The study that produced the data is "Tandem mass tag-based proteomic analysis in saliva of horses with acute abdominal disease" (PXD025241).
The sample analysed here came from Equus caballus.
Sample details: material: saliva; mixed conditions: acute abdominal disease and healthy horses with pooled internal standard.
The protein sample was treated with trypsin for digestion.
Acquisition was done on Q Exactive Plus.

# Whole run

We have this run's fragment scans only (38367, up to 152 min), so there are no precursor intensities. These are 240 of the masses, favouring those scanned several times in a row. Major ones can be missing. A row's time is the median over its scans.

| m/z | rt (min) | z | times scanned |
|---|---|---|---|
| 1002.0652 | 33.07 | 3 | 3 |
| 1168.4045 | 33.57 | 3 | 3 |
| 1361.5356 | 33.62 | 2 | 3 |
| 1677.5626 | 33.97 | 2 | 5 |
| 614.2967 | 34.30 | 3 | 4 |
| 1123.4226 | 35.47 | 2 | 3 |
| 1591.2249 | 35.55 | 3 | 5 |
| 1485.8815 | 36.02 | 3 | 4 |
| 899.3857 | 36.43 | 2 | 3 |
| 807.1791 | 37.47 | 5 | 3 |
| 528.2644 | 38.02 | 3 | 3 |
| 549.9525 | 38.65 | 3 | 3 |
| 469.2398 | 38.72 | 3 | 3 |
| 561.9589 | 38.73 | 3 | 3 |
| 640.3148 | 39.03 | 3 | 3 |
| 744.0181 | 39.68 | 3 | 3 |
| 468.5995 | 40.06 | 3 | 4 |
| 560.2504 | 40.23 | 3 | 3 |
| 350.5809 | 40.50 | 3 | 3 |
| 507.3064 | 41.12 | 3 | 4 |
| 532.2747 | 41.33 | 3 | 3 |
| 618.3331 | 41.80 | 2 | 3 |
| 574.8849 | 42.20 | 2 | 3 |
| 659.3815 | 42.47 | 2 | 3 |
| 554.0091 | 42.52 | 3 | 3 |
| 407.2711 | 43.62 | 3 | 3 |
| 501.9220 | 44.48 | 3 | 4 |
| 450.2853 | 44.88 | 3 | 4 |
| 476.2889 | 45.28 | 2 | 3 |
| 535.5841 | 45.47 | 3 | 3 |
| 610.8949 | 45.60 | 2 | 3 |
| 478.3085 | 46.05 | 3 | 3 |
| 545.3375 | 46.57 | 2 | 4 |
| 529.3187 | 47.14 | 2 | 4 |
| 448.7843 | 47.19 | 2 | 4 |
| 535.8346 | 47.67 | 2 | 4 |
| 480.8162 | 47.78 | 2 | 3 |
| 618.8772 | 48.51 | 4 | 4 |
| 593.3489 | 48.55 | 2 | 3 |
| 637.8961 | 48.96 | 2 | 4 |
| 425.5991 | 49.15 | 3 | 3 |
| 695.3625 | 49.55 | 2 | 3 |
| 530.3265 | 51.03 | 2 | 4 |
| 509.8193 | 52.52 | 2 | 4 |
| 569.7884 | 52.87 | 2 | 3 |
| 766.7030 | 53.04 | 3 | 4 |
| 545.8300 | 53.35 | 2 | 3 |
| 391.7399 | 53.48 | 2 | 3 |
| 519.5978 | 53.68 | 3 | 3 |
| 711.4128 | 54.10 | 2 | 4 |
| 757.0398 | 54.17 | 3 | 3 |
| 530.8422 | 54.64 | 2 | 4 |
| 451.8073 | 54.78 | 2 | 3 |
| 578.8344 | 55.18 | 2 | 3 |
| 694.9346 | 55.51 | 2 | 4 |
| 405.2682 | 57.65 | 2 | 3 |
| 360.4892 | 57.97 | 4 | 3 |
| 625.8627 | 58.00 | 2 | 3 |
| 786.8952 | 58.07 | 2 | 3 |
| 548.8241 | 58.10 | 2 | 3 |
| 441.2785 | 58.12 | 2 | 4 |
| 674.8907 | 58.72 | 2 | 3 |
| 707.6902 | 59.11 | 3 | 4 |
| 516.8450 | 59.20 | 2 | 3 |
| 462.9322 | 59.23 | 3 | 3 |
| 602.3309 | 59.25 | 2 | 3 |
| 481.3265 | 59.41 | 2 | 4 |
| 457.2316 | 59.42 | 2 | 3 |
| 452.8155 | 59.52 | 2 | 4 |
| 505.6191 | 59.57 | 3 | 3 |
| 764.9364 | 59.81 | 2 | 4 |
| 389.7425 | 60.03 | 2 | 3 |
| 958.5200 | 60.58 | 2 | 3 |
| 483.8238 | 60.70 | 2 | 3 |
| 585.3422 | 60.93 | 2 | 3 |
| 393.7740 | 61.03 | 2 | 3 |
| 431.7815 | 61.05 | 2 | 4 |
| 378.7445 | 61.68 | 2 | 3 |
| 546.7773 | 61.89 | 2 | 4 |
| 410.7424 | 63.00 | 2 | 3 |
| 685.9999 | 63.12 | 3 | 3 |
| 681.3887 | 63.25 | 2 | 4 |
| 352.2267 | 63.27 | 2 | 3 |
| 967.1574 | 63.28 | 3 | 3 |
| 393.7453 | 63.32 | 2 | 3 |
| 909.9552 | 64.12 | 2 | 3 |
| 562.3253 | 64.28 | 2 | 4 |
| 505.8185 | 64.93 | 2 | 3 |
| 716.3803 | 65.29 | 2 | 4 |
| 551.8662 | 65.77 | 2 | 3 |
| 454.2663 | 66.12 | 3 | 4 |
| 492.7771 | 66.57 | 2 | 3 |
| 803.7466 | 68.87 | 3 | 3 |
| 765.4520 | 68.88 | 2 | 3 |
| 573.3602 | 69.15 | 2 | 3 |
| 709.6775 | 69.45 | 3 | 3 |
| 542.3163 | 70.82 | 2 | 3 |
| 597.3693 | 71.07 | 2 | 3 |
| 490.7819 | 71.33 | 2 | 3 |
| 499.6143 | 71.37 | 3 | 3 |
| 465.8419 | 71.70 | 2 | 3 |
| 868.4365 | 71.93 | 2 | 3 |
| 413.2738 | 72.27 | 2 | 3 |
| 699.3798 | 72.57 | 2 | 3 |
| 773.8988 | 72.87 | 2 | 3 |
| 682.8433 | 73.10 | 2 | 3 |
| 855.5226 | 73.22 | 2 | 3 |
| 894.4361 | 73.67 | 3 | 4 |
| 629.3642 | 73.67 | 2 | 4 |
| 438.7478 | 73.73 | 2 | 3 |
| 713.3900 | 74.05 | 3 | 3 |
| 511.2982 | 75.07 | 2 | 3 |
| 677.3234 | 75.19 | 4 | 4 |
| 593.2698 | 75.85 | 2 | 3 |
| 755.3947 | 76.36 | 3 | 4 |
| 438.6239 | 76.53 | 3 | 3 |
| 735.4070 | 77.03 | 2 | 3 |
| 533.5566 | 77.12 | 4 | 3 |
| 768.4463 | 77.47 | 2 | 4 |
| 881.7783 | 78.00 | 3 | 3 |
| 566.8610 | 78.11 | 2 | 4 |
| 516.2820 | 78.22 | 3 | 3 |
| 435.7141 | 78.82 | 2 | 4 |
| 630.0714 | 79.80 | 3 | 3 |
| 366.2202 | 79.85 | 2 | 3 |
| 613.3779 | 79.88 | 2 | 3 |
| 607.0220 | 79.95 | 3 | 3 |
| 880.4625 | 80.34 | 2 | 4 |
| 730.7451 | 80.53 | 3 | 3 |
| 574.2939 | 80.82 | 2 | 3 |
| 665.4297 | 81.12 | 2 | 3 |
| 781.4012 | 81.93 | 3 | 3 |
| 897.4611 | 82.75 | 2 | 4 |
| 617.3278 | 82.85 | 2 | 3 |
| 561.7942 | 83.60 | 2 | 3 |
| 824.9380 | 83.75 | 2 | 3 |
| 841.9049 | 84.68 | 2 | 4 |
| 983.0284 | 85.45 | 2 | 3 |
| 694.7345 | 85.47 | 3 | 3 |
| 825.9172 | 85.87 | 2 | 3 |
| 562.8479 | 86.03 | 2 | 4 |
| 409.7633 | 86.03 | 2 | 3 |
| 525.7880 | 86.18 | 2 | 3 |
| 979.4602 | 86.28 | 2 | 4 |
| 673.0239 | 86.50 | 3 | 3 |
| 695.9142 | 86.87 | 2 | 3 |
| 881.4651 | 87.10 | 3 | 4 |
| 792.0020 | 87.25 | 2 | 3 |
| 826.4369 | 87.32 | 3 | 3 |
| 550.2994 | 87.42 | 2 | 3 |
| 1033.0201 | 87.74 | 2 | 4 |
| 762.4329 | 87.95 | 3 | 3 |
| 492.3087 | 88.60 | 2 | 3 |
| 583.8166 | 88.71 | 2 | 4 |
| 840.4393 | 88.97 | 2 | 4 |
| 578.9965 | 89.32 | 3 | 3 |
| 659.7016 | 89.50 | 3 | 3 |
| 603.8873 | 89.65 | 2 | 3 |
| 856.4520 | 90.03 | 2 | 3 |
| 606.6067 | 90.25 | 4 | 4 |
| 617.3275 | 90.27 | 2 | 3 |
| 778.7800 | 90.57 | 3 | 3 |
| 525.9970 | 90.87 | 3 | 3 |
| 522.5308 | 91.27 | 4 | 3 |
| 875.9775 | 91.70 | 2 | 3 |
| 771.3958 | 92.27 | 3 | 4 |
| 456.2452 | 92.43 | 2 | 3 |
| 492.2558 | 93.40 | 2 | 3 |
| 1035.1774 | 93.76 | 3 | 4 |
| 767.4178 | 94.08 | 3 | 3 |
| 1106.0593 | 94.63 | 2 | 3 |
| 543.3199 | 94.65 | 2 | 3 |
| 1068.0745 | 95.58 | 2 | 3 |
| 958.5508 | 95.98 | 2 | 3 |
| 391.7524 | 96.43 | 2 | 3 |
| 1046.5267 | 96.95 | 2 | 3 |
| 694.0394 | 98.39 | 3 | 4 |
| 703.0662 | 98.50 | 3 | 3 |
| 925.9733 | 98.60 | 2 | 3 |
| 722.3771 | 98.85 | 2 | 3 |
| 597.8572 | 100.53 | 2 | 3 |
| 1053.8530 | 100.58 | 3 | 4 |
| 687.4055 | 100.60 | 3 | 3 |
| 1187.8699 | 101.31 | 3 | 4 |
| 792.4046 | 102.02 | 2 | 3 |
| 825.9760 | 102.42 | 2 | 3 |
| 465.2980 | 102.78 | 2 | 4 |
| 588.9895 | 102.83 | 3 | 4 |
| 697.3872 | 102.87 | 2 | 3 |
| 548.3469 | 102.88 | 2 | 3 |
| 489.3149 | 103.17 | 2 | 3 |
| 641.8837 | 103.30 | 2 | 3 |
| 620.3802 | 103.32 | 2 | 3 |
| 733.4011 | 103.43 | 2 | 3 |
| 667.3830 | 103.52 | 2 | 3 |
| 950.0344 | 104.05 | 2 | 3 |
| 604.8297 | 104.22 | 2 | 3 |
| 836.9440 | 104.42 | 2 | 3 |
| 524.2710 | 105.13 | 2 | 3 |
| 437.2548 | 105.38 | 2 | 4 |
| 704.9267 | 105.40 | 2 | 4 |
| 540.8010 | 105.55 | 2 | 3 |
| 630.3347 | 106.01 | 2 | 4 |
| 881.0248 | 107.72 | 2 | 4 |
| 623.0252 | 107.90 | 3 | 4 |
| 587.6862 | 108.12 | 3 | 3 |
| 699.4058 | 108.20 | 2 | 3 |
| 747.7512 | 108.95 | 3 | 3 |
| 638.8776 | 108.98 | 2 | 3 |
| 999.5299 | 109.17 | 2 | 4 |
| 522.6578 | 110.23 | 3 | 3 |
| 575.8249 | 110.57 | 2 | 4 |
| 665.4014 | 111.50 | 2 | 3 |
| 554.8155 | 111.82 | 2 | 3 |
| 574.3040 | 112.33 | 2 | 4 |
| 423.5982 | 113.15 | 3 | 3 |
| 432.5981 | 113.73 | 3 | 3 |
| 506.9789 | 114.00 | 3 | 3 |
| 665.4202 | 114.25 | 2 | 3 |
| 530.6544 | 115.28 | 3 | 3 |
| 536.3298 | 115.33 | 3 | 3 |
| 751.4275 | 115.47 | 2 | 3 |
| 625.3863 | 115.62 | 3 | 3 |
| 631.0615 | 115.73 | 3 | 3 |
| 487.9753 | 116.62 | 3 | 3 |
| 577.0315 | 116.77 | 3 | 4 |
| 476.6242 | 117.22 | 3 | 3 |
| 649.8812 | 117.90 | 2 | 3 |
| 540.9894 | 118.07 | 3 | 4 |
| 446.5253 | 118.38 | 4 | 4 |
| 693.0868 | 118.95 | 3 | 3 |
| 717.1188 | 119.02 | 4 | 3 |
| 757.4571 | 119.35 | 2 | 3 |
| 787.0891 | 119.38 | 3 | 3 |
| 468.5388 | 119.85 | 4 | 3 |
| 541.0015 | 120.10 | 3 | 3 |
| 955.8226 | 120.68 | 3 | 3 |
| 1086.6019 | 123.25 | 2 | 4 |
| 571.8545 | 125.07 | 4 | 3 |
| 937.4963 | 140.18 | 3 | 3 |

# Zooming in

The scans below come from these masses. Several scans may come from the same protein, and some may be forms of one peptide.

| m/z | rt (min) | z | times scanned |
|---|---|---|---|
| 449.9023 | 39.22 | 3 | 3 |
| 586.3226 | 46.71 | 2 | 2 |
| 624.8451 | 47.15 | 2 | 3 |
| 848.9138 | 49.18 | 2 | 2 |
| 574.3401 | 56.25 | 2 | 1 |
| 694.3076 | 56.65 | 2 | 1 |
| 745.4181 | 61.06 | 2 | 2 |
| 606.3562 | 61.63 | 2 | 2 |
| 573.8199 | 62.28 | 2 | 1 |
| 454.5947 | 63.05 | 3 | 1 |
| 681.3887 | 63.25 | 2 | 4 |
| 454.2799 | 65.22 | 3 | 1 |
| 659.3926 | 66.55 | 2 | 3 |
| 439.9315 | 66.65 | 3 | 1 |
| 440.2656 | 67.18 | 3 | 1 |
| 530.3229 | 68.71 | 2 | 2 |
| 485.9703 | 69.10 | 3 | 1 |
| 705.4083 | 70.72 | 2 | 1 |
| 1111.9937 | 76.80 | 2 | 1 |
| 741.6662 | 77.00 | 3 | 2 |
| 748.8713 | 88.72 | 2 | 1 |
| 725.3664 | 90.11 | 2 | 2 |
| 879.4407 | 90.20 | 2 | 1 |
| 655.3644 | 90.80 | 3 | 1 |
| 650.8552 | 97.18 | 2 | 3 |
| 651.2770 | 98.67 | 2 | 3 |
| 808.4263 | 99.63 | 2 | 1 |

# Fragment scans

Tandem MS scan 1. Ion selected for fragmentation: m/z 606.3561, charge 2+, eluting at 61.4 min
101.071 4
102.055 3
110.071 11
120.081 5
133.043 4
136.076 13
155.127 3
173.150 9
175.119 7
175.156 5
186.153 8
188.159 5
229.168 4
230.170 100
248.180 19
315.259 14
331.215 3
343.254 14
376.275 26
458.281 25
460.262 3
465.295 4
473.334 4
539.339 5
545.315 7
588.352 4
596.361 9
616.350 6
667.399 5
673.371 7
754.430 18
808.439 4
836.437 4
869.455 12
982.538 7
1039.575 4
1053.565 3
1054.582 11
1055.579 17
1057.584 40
Likeliest peptide: (tmt)-IDSAGYK(tmt)
Match probability: 0.99
Peak labels:
Y immonium 136.076
tag ion 230.170
a1 315.259
b1 343.254
y1 376.275
b2 458.281
y2 539.339
b3 545.315
a4 588.352
y3 596.361
b4 616.350
y4 667.399
b5 673.371
y5 754.430
a6 808.439
b6 836.437
y6 869.455

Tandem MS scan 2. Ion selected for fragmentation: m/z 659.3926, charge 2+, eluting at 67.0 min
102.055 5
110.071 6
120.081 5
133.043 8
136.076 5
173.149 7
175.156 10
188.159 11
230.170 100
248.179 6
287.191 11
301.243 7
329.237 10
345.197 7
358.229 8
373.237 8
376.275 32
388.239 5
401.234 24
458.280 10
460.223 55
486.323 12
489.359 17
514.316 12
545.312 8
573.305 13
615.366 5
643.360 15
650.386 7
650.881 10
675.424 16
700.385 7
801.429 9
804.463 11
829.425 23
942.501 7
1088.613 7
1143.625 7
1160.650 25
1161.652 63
Likeliest peptide: (tmt)-GNLEGELK(tmt)
Match probability: 0.99
Peak labels:
E immonium 102.055
tag ion 230.170
b1 287.191
a2 373.237
y1 376.275
b2 401.234
a3 486.323
y2 489.359
b3 514.316
a4 615.366
b4 643.360
parent-H2O++ 650.386
parent-NH3++ 650.881
y4 675.424
b5 700.385
a6 801.429
y5 804.463
b6 829.425
b7 942.501

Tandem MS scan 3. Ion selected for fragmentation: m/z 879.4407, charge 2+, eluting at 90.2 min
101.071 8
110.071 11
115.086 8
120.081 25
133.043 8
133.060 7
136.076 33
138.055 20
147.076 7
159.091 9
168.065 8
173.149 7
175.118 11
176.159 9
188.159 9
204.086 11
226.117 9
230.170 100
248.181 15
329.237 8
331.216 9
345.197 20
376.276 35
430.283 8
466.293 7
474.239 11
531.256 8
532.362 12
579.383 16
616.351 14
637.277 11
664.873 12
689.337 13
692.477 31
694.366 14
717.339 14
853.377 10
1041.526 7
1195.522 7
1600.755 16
Likeliest peptide: (tmt)-DEGWYWC(cam)GVK(tmt)
Match probability: 0.99
Peak labels:
C(cam) immonium 133.043
Y immonium 136.076
W immonium 159.091
tag ion 230.170
b1 345.197
y1 376.276
b2 474.239
b3 531.256
y3 532.362
b4 717.339
y6 1041.526

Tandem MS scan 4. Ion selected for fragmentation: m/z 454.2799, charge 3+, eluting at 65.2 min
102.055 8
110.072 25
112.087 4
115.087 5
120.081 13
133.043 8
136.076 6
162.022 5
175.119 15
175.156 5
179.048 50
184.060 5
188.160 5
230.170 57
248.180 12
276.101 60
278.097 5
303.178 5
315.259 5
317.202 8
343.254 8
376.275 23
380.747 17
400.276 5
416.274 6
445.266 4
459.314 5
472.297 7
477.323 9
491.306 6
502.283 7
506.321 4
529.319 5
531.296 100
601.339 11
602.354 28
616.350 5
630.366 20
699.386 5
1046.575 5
Likeliest peptide: (tmt)-IEELRDK(tmt)
Match probability: 0.98
Peak labels:
E immonium 102.055
R-NH3 immonium 112.087
tag ion 230.170
a1 315.259
b1 343.254
y1 376.275
y4++ 380.747
y5++ 445.266
b2 472.297
y2 491.306
b3 601.339

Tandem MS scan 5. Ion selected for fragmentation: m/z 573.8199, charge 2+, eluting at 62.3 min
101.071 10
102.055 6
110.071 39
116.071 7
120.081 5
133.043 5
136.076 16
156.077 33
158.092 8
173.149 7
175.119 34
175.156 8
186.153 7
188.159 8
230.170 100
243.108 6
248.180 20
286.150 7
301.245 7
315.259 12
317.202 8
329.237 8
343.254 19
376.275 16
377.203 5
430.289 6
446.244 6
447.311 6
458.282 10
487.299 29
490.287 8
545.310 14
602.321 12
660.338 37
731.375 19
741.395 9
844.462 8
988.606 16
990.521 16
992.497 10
Likeliest peptide: (tmt)-SIDDALQR
Match probability: 0.99
Peak labels:
Q immonium 101.071
y1-NH3 158.092
y1 175.119
tag ion 230.170
y2-NH3 286.150
b1 317.202
b2 430.289
y4 487.299
b3 545.310
y5 602.321
b4 660.338
b5 731.375
b6 844.462

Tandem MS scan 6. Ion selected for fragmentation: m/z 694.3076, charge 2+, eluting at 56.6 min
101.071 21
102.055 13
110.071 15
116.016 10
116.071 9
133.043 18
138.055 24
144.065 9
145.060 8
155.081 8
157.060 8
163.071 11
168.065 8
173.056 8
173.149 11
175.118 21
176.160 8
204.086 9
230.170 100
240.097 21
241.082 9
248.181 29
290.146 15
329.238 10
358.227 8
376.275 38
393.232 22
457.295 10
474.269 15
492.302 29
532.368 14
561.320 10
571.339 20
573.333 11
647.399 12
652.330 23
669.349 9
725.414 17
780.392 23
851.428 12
Likeliest peptide: (tmt)-YVC(cam)QAGDDSSG
Match probability: 0.99
Peak labels:
Q immonium 101.071
C(cam) immonium 133.043
y2-H2O 145.060
y2 163.071
tag ion 230.170
b1 393.232
b2 492.302
b3 652.330
b4 780.392
b5 851.428

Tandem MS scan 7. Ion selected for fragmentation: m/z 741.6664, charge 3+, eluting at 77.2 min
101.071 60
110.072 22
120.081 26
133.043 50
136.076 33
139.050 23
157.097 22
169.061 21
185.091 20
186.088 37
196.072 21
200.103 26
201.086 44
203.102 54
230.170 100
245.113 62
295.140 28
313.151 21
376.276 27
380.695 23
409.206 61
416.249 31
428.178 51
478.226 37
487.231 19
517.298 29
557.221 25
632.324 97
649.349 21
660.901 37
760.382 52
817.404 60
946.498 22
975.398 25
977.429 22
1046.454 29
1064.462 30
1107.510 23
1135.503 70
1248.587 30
Likeliest peptide: (tmt)-WTDQGC(cam)SALPSQDEGSGQA
Match probability: 0.99
Peak labels:
Q immonium 101.071
C(cam) immonium 133.043
y2-H2O 200.103
y2-NH3 201.086
tag ion 230.170
PSQ-H2O internal 295.140
PSQ internal 313.151
b1 416.249
PSQD internal 428.178
b2 517.298
PSQDE internal 557.221
b3 632.324
b4 760.382
b5 817.404
y10 975.398
b6 977.429
b7-H2O 1046.454
b7 1064.462
a8 1107.510
b8 1135.503
b9 1248.587

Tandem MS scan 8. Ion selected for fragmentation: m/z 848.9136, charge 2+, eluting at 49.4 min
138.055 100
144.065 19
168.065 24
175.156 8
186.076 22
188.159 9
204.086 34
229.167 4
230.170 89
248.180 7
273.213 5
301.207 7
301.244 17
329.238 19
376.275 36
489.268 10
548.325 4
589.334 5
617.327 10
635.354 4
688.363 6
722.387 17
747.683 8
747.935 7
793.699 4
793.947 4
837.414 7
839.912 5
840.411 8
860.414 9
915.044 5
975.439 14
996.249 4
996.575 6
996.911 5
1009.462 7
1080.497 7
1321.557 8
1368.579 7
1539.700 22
Likeliest peptide: (tmt)-VC(cam)QAGDDSSGDK(tmt)
Match probability: 0.99
Peak labels:
tag ion 230.170
a1 301.244
b1 329.238
y1 376.275
b2 489.268
y3 548.325
a3 589.334
b3 617.327
y4 635.354
b4 688.363
y5 722.387
y6 837.414
parent-H2O++ 839.912
parent-H2O++ isotope 840.411
b6 860.414
b7 975.439
y8 1009.462
y9 1080.497
b11 1321.557
y11 1368.579

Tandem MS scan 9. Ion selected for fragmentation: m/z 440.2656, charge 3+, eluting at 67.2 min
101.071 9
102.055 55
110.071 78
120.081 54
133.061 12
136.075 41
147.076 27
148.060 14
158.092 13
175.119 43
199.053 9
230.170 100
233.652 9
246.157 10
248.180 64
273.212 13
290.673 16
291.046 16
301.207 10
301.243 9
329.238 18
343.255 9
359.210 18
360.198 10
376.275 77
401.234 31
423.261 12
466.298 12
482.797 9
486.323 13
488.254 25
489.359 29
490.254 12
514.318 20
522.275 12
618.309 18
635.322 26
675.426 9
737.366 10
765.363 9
Likeliest peptide: (tmt)-GNLEGELK(tmt) selected as M+1
Match probability: 0.99
Peak labels:
E immonium 102.055
tag ion 230.170
y1 376.275
b2 401.234
a3 486.323
y2 489.359
b3 514.318
y4 675.426

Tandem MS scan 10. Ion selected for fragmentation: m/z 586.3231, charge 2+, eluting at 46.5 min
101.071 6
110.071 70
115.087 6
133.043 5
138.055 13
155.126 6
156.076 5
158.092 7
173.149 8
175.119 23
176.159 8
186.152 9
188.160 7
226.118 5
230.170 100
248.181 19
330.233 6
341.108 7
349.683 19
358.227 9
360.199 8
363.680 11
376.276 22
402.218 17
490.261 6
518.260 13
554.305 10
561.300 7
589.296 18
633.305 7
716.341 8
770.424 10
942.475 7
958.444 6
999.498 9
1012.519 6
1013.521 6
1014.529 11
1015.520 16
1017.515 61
Likeliest peptide: (tmt)-GDSGSYK(tmt)
Match probability: 0.55
Peak labels:
tag ion 230.170
y1 376.276
b2 402.218
b5 633.305
y5 770.424

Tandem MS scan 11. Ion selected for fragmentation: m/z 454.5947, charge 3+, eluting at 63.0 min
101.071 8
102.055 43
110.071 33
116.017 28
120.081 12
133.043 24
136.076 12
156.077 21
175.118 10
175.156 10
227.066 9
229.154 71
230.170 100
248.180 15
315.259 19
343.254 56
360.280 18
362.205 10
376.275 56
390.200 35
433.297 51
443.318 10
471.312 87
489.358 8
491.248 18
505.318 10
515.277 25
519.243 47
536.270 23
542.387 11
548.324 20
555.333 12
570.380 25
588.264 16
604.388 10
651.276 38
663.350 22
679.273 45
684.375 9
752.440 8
Likeliest peptide: (tmt)-LQVEDDGK(tmt)
Match probability: 0.99
Peak labels:
Q immonium 101.071
E immonium 102.055
tag ion 230.170
a1 315.259
b1 343.254
y1 376.275
y2 433.297
a2 443.318
b2 471.312
a3 542.387
y3 548.324
b3 570.380
y4 663.350

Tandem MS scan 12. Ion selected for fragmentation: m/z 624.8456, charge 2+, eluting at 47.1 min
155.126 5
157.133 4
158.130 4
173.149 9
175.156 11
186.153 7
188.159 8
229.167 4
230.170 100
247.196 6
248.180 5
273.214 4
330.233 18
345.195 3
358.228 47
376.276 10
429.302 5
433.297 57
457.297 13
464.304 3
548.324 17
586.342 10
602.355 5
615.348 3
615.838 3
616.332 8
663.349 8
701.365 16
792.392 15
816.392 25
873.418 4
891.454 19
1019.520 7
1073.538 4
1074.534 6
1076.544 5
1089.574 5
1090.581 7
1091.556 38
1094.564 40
Relative to scan 11, the neutral mass is about 113.09 Da lighter. Recurring here: that scan's y1, y2, y3 and y4. Shifted by that mass: that scan's b2 to 358.228 (b1 here), b3 to 457.297 (b2 here).
Likeliest peptide: (tmt)-QVEDDGK(tmt)
Match probability: 0.99
Peak labels:
tag ion 230.170
a1 330.233
b1 358.228
y1 376.276
a2 429.302
y2 433.297
b2 457.297
y3 548.324
b3 586.342
parent-H2O++ 615.838
parent-NH3++ 616.332
y4 663.349
b4 701.365
y5 792.392
b5 816.392
b6 873.418
y6 891.454

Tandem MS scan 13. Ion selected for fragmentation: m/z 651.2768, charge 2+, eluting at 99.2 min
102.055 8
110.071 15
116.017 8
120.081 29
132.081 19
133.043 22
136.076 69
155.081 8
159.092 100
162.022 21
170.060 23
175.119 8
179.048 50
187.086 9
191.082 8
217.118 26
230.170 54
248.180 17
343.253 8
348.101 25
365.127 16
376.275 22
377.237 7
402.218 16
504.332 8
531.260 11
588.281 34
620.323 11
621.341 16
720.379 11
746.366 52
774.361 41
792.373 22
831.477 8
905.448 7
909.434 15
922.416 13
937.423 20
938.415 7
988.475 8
Likeliest peptide: (tmt)-GDEGWYWC(cam)
Match probability: 0.99
Peak labels:
E immonium 102.055
C(cam) immonium 133.043
Y immonium 136.076
W immonium 159.092
y1 179.048
tag ion 230.170
y2 365.127
b2 402.218
b3 531.260
b4 588.281
a5 746.366
b5 774.361
a6 909.434
b6 937.423

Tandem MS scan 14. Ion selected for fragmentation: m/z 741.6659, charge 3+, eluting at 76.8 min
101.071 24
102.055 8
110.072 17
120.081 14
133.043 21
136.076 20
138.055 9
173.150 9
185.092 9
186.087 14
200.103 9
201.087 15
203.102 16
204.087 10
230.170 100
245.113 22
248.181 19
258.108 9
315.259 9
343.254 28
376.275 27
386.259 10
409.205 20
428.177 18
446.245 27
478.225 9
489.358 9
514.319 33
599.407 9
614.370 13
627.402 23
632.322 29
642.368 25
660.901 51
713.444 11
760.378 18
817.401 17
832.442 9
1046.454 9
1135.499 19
The same precursor as scan 7. Recurring here: scan 7's b3, b4, b5 and b8.
Likeliest peptide: (tmt)-WTDQGC(cam)SALPSQDEGSGQA
Match probability: 0.60
Peak labels:
Q immonium 101.071
E immonium 102.055
C(cam) immonium 133.043
y2-H2O 200.103
y2-NH3 201.087
tag ion 230.170
y3-NH3 258.108
b3 632.322
b4 760.378
b5 817.401
b7-H2O 1046.454
b8 1135.499

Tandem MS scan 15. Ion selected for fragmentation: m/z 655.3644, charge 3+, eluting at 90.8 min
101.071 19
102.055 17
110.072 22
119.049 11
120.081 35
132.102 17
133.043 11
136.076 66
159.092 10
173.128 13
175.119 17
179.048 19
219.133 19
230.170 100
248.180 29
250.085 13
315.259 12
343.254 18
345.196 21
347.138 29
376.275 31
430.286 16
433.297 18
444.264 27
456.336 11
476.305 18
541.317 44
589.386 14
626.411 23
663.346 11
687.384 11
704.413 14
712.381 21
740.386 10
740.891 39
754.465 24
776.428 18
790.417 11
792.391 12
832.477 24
Against scan 11, this peptide measures about 602.31 Da heavier. The peaks in common include scan 11's y1, y2 and y4.
Likeliest peptide: (tmt)-FVIDQLQVEDDGK(tmt)
Match probability: 0.99
Peak labels:
Q immonium 101.071
E immonium 102.055
F immonium 120.081
tag ion 230.170
y1 376.275
y2 433.297
b2 476.305
b3 589.386
y4 663.346
b4 704.413
y5 792.391
b5 832.477

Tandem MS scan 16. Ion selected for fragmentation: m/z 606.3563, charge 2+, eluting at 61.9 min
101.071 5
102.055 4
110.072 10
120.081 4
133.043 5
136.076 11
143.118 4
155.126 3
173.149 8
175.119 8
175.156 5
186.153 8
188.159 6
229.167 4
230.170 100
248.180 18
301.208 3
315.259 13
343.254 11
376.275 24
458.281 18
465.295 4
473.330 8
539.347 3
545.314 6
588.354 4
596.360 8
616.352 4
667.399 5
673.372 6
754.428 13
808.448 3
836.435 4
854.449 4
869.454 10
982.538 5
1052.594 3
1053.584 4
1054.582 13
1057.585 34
The same precursor as scan 1. Recurring here: scan 1's b4, b5, b6, y1, y3, y4, y5 and y6.
Likeliest peptide: (tmt)-IDSAGYK(tmt)
Match probability: 0.99
Peak labels:
Y immonium 136.076
tag ion 230.170
a1 315.259
b1 343.254
y1 376.275
b2 458.281
b3 545.314
a4 588.354
y3 596.360
b4 616.352
y4 667.399
b5 673.372
y5 754.428
b6 836.435
y6 869.454

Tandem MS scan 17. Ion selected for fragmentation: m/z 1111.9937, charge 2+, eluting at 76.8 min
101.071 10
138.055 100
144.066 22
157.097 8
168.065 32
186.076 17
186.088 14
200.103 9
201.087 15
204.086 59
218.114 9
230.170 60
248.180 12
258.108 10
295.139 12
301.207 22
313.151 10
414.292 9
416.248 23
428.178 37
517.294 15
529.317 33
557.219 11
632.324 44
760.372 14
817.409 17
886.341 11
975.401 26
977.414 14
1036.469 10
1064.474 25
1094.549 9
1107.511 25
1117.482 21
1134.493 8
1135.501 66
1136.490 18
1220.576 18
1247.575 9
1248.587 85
Same neutral mass as scan 7, in a different charge state and at about the same time. Recurring here: that scan's b2, b3, b4, b5, b7, b8, b9 and y10.
Likeliest peptide: (tmt)-WTDQGC(cam)SALPSQDEGSGQA
Match probability: 0.99
Peak labels:
Q immonium 101.071
y2-H2O 200.103
y2-NH3 201.087
y2 218.114
tag ion 230.170
y3-NH3 258.108
PSQ-H2O internal 295.139
PSQ internal 313.151
b1 416.248
PSQD internal 428.178
b2 517.294
PSQDE internal 557.219
b3 632.324
b4 760.372
b5 817.409
y10 975.401
a7 1036.469
b7 1064.474
a8 1107.511
b8-H2O 1117.482
b8 1135.501
b9 1248.587

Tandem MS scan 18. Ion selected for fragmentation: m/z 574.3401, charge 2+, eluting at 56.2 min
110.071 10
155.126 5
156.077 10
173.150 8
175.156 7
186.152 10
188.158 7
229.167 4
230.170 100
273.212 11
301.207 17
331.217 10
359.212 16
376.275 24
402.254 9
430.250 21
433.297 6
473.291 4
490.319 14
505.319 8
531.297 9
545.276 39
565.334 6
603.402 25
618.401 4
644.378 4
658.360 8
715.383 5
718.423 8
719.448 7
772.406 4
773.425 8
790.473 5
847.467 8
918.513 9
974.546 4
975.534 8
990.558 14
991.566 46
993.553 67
Likeliest peptide: (tmt)-AEDLGGK(tmt)
Match probability: 0.99
Peak labels:
tag ion 230.170
a1 273.212
b1 301.207
y1 376.275
a2 402.254
b2 430.250
y2 433.297
y3-NH3 473.291
y3 490.319
b3 545.276
parent-H2O++ 565.334
y4 603.402
b4 658.360
b5 715.383
y5 718.423
b6 772.406
y6 847.467

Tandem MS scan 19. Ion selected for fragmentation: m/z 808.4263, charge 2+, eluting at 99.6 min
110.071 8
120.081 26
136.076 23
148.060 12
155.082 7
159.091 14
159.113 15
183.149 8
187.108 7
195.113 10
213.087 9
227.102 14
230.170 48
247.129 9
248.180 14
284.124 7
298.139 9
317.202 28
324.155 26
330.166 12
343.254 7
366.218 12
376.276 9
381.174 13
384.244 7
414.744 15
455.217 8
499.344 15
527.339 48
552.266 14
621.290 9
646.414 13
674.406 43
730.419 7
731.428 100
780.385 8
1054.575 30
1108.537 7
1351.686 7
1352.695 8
Likeliest peptide: (tmt)-SPIFGPPEIDSVE
Match probability: 0.99
Peak labels:
F immonium 120.081
y1 148.060
GP internal 155.082
SV-CO internal 159.113
SV internal 187.108
PP internal 195.113
PE internal 227.102
tag ion 230.170
y2 247.129
b1 317.202
PPE internal 324.155
GPPE internal 381.174
PEID internal 455.217
a3 499.344
b3 527.339
PPEID internal 552.266
a4 646.414
b4 674.406
b5 731.428
b8 1054.575

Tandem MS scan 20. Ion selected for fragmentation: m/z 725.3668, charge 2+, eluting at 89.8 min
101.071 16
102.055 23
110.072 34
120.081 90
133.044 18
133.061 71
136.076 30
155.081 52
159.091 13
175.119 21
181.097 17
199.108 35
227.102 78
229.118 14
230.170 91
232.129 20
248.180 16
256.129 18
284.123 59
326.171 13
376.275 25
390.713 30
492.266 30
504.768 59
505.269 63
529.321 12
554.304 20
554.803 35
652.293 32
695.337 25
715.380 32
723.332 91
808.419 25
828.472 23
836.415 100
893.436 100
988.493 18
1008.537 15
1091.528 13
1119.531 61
Likeliest peptide: (tmt)-FDC(cam)ALGPEVVN
Match probability: 0.99
Peak labels:
E immonium 102.055
F immonium 120.081
C(cam) immonium 133.044
y1 133.061
tag ion 230.170
y2 232.129
GPE internal 284.123
PEV internal 326.171
b2 492.266
b3 652.293
a4 695.337
b4 723.332
a5 808.419
b5 836.415
b6 893.436
b8 1119.531

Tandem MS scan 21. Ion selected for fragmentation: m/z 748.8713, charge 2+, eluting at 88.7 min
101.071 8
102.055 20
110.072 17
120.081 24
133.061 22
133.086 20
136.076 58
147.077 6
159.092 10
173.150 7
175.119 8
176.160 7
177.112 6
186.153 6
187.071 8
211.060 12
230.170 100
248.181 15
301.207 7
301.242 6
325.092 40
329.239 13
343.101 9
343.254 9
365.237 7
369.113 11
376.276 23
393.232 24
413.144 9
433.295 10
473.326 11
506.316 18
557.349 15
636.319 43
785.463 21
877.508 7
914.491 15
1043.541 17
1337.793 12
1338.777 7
Likeliest peptide: (tmt)-VIDLDEEYSAN
Match probability: 0.99
Peak labels:
E immonium 102.055
y1 133.061
Y immonium 136.076
y2-NH3 187.071
tag ion 230.170
a1 301.242
b1 329.239
b3 557.349
b5 785.463
b6 914.491
b7 1043.541

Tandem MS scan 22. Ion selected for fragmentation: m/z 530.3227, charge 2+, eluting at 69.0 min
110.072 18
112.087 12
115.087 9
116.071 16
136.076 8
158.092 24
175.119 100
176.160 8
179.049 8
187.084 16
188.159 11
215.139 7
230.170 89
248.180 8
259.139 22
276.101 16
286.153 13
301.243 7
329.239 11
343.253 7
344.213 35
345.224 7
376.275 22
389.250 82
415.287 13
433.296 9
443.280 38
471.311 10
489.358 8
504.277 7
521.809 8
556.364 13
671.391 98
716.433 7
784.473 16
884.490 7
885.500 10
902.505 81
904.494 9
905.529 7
Likeliest peptide: (tmt)-NVIVTER
Match probability: 0.90
Peak labels:
R-NH3 immonium 112.087
y1-NH3 158.092
y1 175.119
tag ion 230.170
y2-H2O 286.153
b1 344.213
a2 415.287
b2 443.280
y4 504.277
parent-NH3++ 521.809
b3 556.364
y6 716.433

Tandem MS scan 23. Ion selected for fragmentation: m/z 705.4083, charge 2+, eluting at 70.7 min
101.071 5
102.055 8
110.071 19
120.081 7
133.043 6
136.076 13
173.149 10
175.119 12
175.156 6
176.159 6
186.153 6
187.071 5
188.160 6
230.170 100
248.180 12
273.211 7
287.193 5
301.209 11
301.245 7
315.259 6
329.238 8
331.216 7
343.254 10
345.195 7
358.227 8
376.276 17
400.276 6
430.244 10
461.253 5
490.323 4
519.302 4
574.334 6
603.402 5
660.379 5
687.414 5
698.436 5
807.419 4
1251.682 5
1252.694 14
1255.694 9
Compared with scan 18, this peptide measures about 262.14 Da heavier. The peaks in common include that scan's y1, y3 and y4.
Likeliest peptide: (tmt)-VYAEDLGGK(tmt)
Match probability: 0.75
Peak labels:
E immonium 102.055
Y immonium 136.076
tag ion 230.170
a1 301.245
b1 329.238
y1 376.276
y3 490.323
y4 603.402

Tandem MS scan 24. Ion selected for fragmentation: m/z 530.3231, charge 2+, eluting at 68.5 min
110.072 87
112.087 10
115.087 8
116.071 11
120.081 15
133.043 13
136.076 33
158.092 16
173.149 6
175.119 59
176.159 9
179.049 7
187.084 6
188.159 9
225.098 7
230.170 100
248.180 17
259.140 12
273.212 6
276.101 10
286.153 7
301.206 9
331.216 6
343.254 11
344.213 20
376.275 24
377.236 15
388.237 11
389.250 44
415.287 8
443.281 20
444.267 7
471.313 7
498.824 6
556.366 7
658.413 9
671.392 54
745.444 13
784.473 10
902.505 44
The same precursor as scan 22. Shared peaks include that scan's b1, b2, b3 and y1.
Likeliest peptide: (tmt)-NVIVTER
Match probability: 0.95
Peak labels:
R-NH3 immonium 112.087
y1-NH3 158.092
y1 175.119
tag ion 230.170
y2-H2O 286.153
b1 344.213
a2 415.287
b2 443.281
b3 556.366

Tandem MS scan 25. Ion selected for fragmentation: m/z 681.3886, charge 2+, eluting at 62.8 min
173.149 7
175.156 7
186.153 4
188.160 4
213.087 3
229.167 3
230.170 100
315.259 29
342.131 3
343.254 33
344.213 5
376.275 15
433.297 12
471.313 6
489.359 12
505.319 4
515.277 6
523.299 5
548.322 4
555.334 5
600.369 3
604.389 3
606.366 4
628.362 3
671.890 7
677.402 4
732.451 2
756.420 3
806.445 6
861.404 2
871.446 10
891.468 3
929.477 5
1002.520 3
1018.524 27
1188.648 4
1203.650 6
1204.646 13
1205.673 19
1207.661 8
Same neutral mass as scan 11, in a different charge state and at about the same time. Recurring here: scan 11's b1, b2, y1, y2 and y3.
Likeliest peptide: (tmt)-LQVEDDGK(tmt)
Match probability: 0.98
Peak labels:
tag ion 230.170
a1 315.259
b1 343.254
y1 376.275
y2 433.297
b2 471.313
y3 548.322
y6 891.468
b6 929.477

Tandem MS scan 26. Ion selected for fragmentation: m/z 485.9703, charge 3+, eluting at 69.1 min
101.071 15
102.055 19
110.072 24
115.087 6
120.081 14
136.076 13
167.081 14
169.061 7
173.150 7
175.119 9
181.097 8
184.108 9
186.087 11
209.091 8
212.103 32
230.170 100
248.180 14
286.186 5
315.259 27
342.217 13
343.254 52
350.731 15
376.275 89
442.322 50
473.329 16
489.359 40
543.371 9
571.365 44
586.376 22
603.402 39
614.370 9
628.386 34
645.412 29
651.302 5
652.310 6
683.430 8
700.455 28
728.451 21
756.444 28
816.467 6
Likeliest peptide: (tmt)-IVEGQPNLK(tmt)
Match probability: 0.99
Peak labels:
Q immonium 101.071
E immonium 102.055
PN-CO internal 184.108
GQ internal 186.087
PN internal 212.103
tag ion 230.170
a1 315.259
y4-NH3++ 342.217
b1 343.254
y4++ 350.731
y1 376.275
b2 442.322
y2 489.359
a3 543.371
b3 571.365
y3-NH3 586.376
y3 603.402
b4 628.386
y4-NH3 683.430
y4 700.455
parent++ 728.451
b5 756.444

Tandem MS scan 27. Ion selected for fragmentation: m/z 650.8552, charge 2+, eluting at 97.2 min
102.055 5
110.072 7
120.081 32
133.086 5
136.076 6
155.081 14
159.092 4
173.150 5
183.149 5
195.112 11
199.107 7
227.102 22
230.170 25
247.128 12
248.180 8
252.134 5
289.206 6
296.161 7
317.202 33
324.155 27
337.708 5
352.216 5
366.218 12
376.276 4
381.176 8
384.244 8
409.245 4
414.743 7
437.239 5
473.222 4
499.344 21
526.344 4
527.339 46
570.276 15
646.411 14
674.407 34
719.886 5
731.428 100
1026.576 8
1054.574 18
Relative to scan 19, the neutral mass is about 315.14 Da lighter. The peaks in common include that scan's b1, b3, b4, b5 and b8.
Likeliest peptide: (tmt)-SPIFGPPEID
Match probability: 0.99
Peak labels:
E immonium 102.055
F immonium 120.081
GP internal 155.081
PP internal 195.112
PE-CO internal 199.107
PE internal 227.102
tag ion 230.170
y2 247.128
GPP internal 252.134
a1 289.206
b1 317.202
PPE internal 324.155
GPPE internal 381.176
PPEI internal 437.239
y4 473.222
a3 499.344
b3 527.339
y5 570.276
a4 646.411
b4 674.407
b5 731.428
a8 1026.576
b8 1054.574

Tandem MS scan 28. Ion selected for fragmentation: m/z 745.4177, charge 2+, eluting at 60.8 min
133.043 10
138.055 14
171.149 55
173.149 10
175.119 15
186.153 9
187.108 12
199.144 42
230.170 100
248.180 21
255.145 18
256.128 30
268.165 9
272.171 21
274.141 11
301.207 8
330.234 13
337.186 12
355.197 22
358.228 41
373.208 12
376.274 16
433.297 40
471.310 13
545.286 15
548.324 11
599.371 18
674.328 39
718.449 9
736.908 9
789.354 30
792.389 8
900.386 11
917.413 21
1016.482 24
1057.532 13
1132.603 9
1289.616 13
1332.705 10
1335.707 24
Against scan 25, the neutral mass is about 128.06 Da heavier. Recurring here: that scan's y1, y2 and y3. Moved by the same mass: scan 25's b1 to 471.310 (b2 here), b2 to 599.371 (b3 here), b6 to 1057.532 (b7 here).
Likeliest peptide: (tmt)-QLQVEDDGK(tmt)
Match probability: 0.99
Peak labels:
tag ion 230.170
a1 330.234
b1 358.228
y1 376.274
y2 433.297
b2 471.310
y3 548.324
b3 599.371
parent-NH3++ 736.908
y5 792.389
b7 1057.532
y8 1132.603

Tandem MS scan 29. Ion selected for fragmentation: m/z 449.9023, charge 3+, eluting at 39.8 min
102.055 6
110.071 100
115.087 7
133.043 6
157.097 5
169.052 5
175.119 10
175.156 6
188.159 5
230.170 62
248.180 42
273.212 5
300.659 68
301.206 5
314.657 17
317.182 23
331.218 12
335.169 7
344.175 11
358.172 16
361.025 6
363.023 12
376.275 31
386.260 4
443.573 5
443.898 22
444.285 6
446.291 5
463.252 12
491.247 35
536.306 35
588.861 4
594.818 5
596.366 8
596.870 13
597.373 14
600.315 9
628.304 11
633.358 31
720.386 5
Likeliest peptide: (tmt)-TC(cam)HSPC(cam)K(tmt)
Match probability: 0.99
Peak labels:
H immonium 110.071
C(cam) immonium 133.043
tag ion 230.170
b3++ 314.657
y3++ 317.182
b1 331.218
b4++ 358.172
y1 376.275
parent-H2O+++ 443.898
a2 463.252
b2 491.247
y2 536.306
a3 600.315
b3 628.304
y3 633.358
y4 720.386

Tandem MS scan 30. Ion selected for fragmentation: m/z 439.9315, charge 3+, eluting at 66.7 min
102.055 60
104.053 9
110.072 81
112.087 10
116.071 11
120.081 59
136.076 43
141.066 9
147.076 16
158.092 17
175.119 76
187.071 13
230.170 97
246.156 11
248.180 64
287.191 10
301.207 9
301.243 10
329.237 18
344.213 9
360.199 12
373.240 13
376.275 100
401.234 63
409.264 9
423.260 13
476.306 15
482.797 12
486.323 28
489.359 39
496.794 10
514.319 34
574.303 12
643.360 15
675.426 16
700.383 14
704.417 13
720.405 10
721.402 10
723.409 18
Same neutral mass as scan 2, in a different charge state and at about the same time. Recurring here: that scan's b1, b2, b3, b4, b5, y1, y2 and y4.
Likeliest peptide: (tmt)-GNLEGELK(tmt)
Match probability: 0.99
Peak labels:
E immonium 102.055
tag ion 230.170
b1 287.191
a2 373.240
y1 376.275
b2 401.234
a3 486.323
y2 489.359
b3 514.319
b4 643.360
y4 675.426
b5 700.383

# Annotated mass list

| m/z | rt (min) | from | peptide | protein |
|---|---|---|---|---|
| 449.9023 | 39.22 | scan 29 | (tmt)-TC(cam)HSPC(cam)K(tmt) | PIGR |
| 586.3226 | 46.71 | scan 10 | (tmt)-GDSGSYK(tmt) (uncertain) | PIGR, if the peptide is right |
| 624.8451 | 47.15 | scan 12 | (tmt)-QVEDDGK(tmt) | PIGR |
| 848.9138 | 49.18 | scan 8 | (tmt)-VC(cam)QAGDDSSGDK(tmt) | PIGR |
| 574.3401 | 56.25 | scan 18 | (tmt)-AEDLGGK(tmt) | PIGR |
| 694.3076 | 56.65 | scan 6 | (tmt)-YVC(cam)QAGDDSSG | PIGR |
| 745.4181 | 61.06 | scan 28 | (tmt)-QLQVEDDGK(tmt) | PIGR |
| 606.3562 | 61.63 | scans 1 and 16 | (tmt)-IDSAGYK(tmt) | PIGR |
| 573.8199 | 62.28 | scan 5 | (tmt)-SIDDALQR | DSG1 |
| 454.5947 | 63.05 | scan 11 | (tmt)-LQVEDDGK(tmt) | PIGR |
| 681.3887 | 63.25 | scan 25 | (tmt)-LQVEDDGK(tmt) | PIGR |
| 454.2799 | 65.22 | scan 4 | (tmt)-IEELRDK(tmt) | - |
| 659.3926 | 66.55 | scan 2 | (tmt)-GNLEGELK(tmt) | - |
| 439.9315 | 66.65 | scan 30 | (tmt)-GNLEGELK(tmt) | - |
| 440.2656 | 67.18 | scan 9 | (tmt)-GNLEGELK(tmt) selected as M+1 | - |
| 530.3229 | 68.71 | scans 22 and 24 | (tmt)-NVIVTER | DSG1 |
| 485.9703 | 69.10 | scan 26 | (tmt)-IVEGQPNLK(tmt) | PIGR |
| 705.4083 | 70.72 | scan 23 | (tmt)-VYAEDLGGK(tmt) (uncertain) | PIGR, if the peptide is right |
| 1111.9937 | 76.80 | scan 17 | (tmt)-WTDQGC(cam)SALPSQDEGSGQA | PIGR |
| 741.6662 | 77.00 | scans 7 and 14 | (tmt)-WTDQGC(cam)SALPSQDEGSGQA | PIGR |
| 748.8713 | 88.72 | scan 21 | (tmt)-VIDLDEEYSAN | DSG1 |
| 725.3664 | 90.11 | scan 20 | (tmt)-FDC(cam)ALGPEVVN | PIGR |
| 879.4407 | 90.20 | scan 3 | (tmt)-DEGWYWC(cam)GVK(tmt) | PIGR |
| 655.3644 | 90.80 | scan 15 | (tmt)-FVIDQLQVEDDGK(tmt) | PIGR |
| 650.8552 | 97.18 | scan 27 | (tmt)-SPIFGPPEID | PIGR |
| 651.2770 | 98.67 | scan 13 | (tmt)-GDEGWYWC(cam) | PIGR |
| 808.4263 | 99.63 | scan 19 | (tmt)-SPIFGPPEIDSVE | PIGR |

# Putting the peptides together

- Scans 1, 3, 6, 7, 8, 11, 12, 13, 15, 16, 17, 18, 19, 20, 25, 26, 27, 28 and 29: 16 peptides of Polymeric immunoglobulin receptor (PIGR, A0A9L0T780). These scans cover residues 120-132, 241-247, 278-284, 306-331, 356-366, 559-567, 583-589, 600-618 and 639-649 of its 862 residues. Scans 10, 14 and 23 may belong here too.
- Scans 5, 21, 22 and 24: 3 peptides of Desmoglein-1 (DSG1, A0A9L0QYD5). These scans cover residues 292-302, 466-473 and 952-958 of its 1050 residues.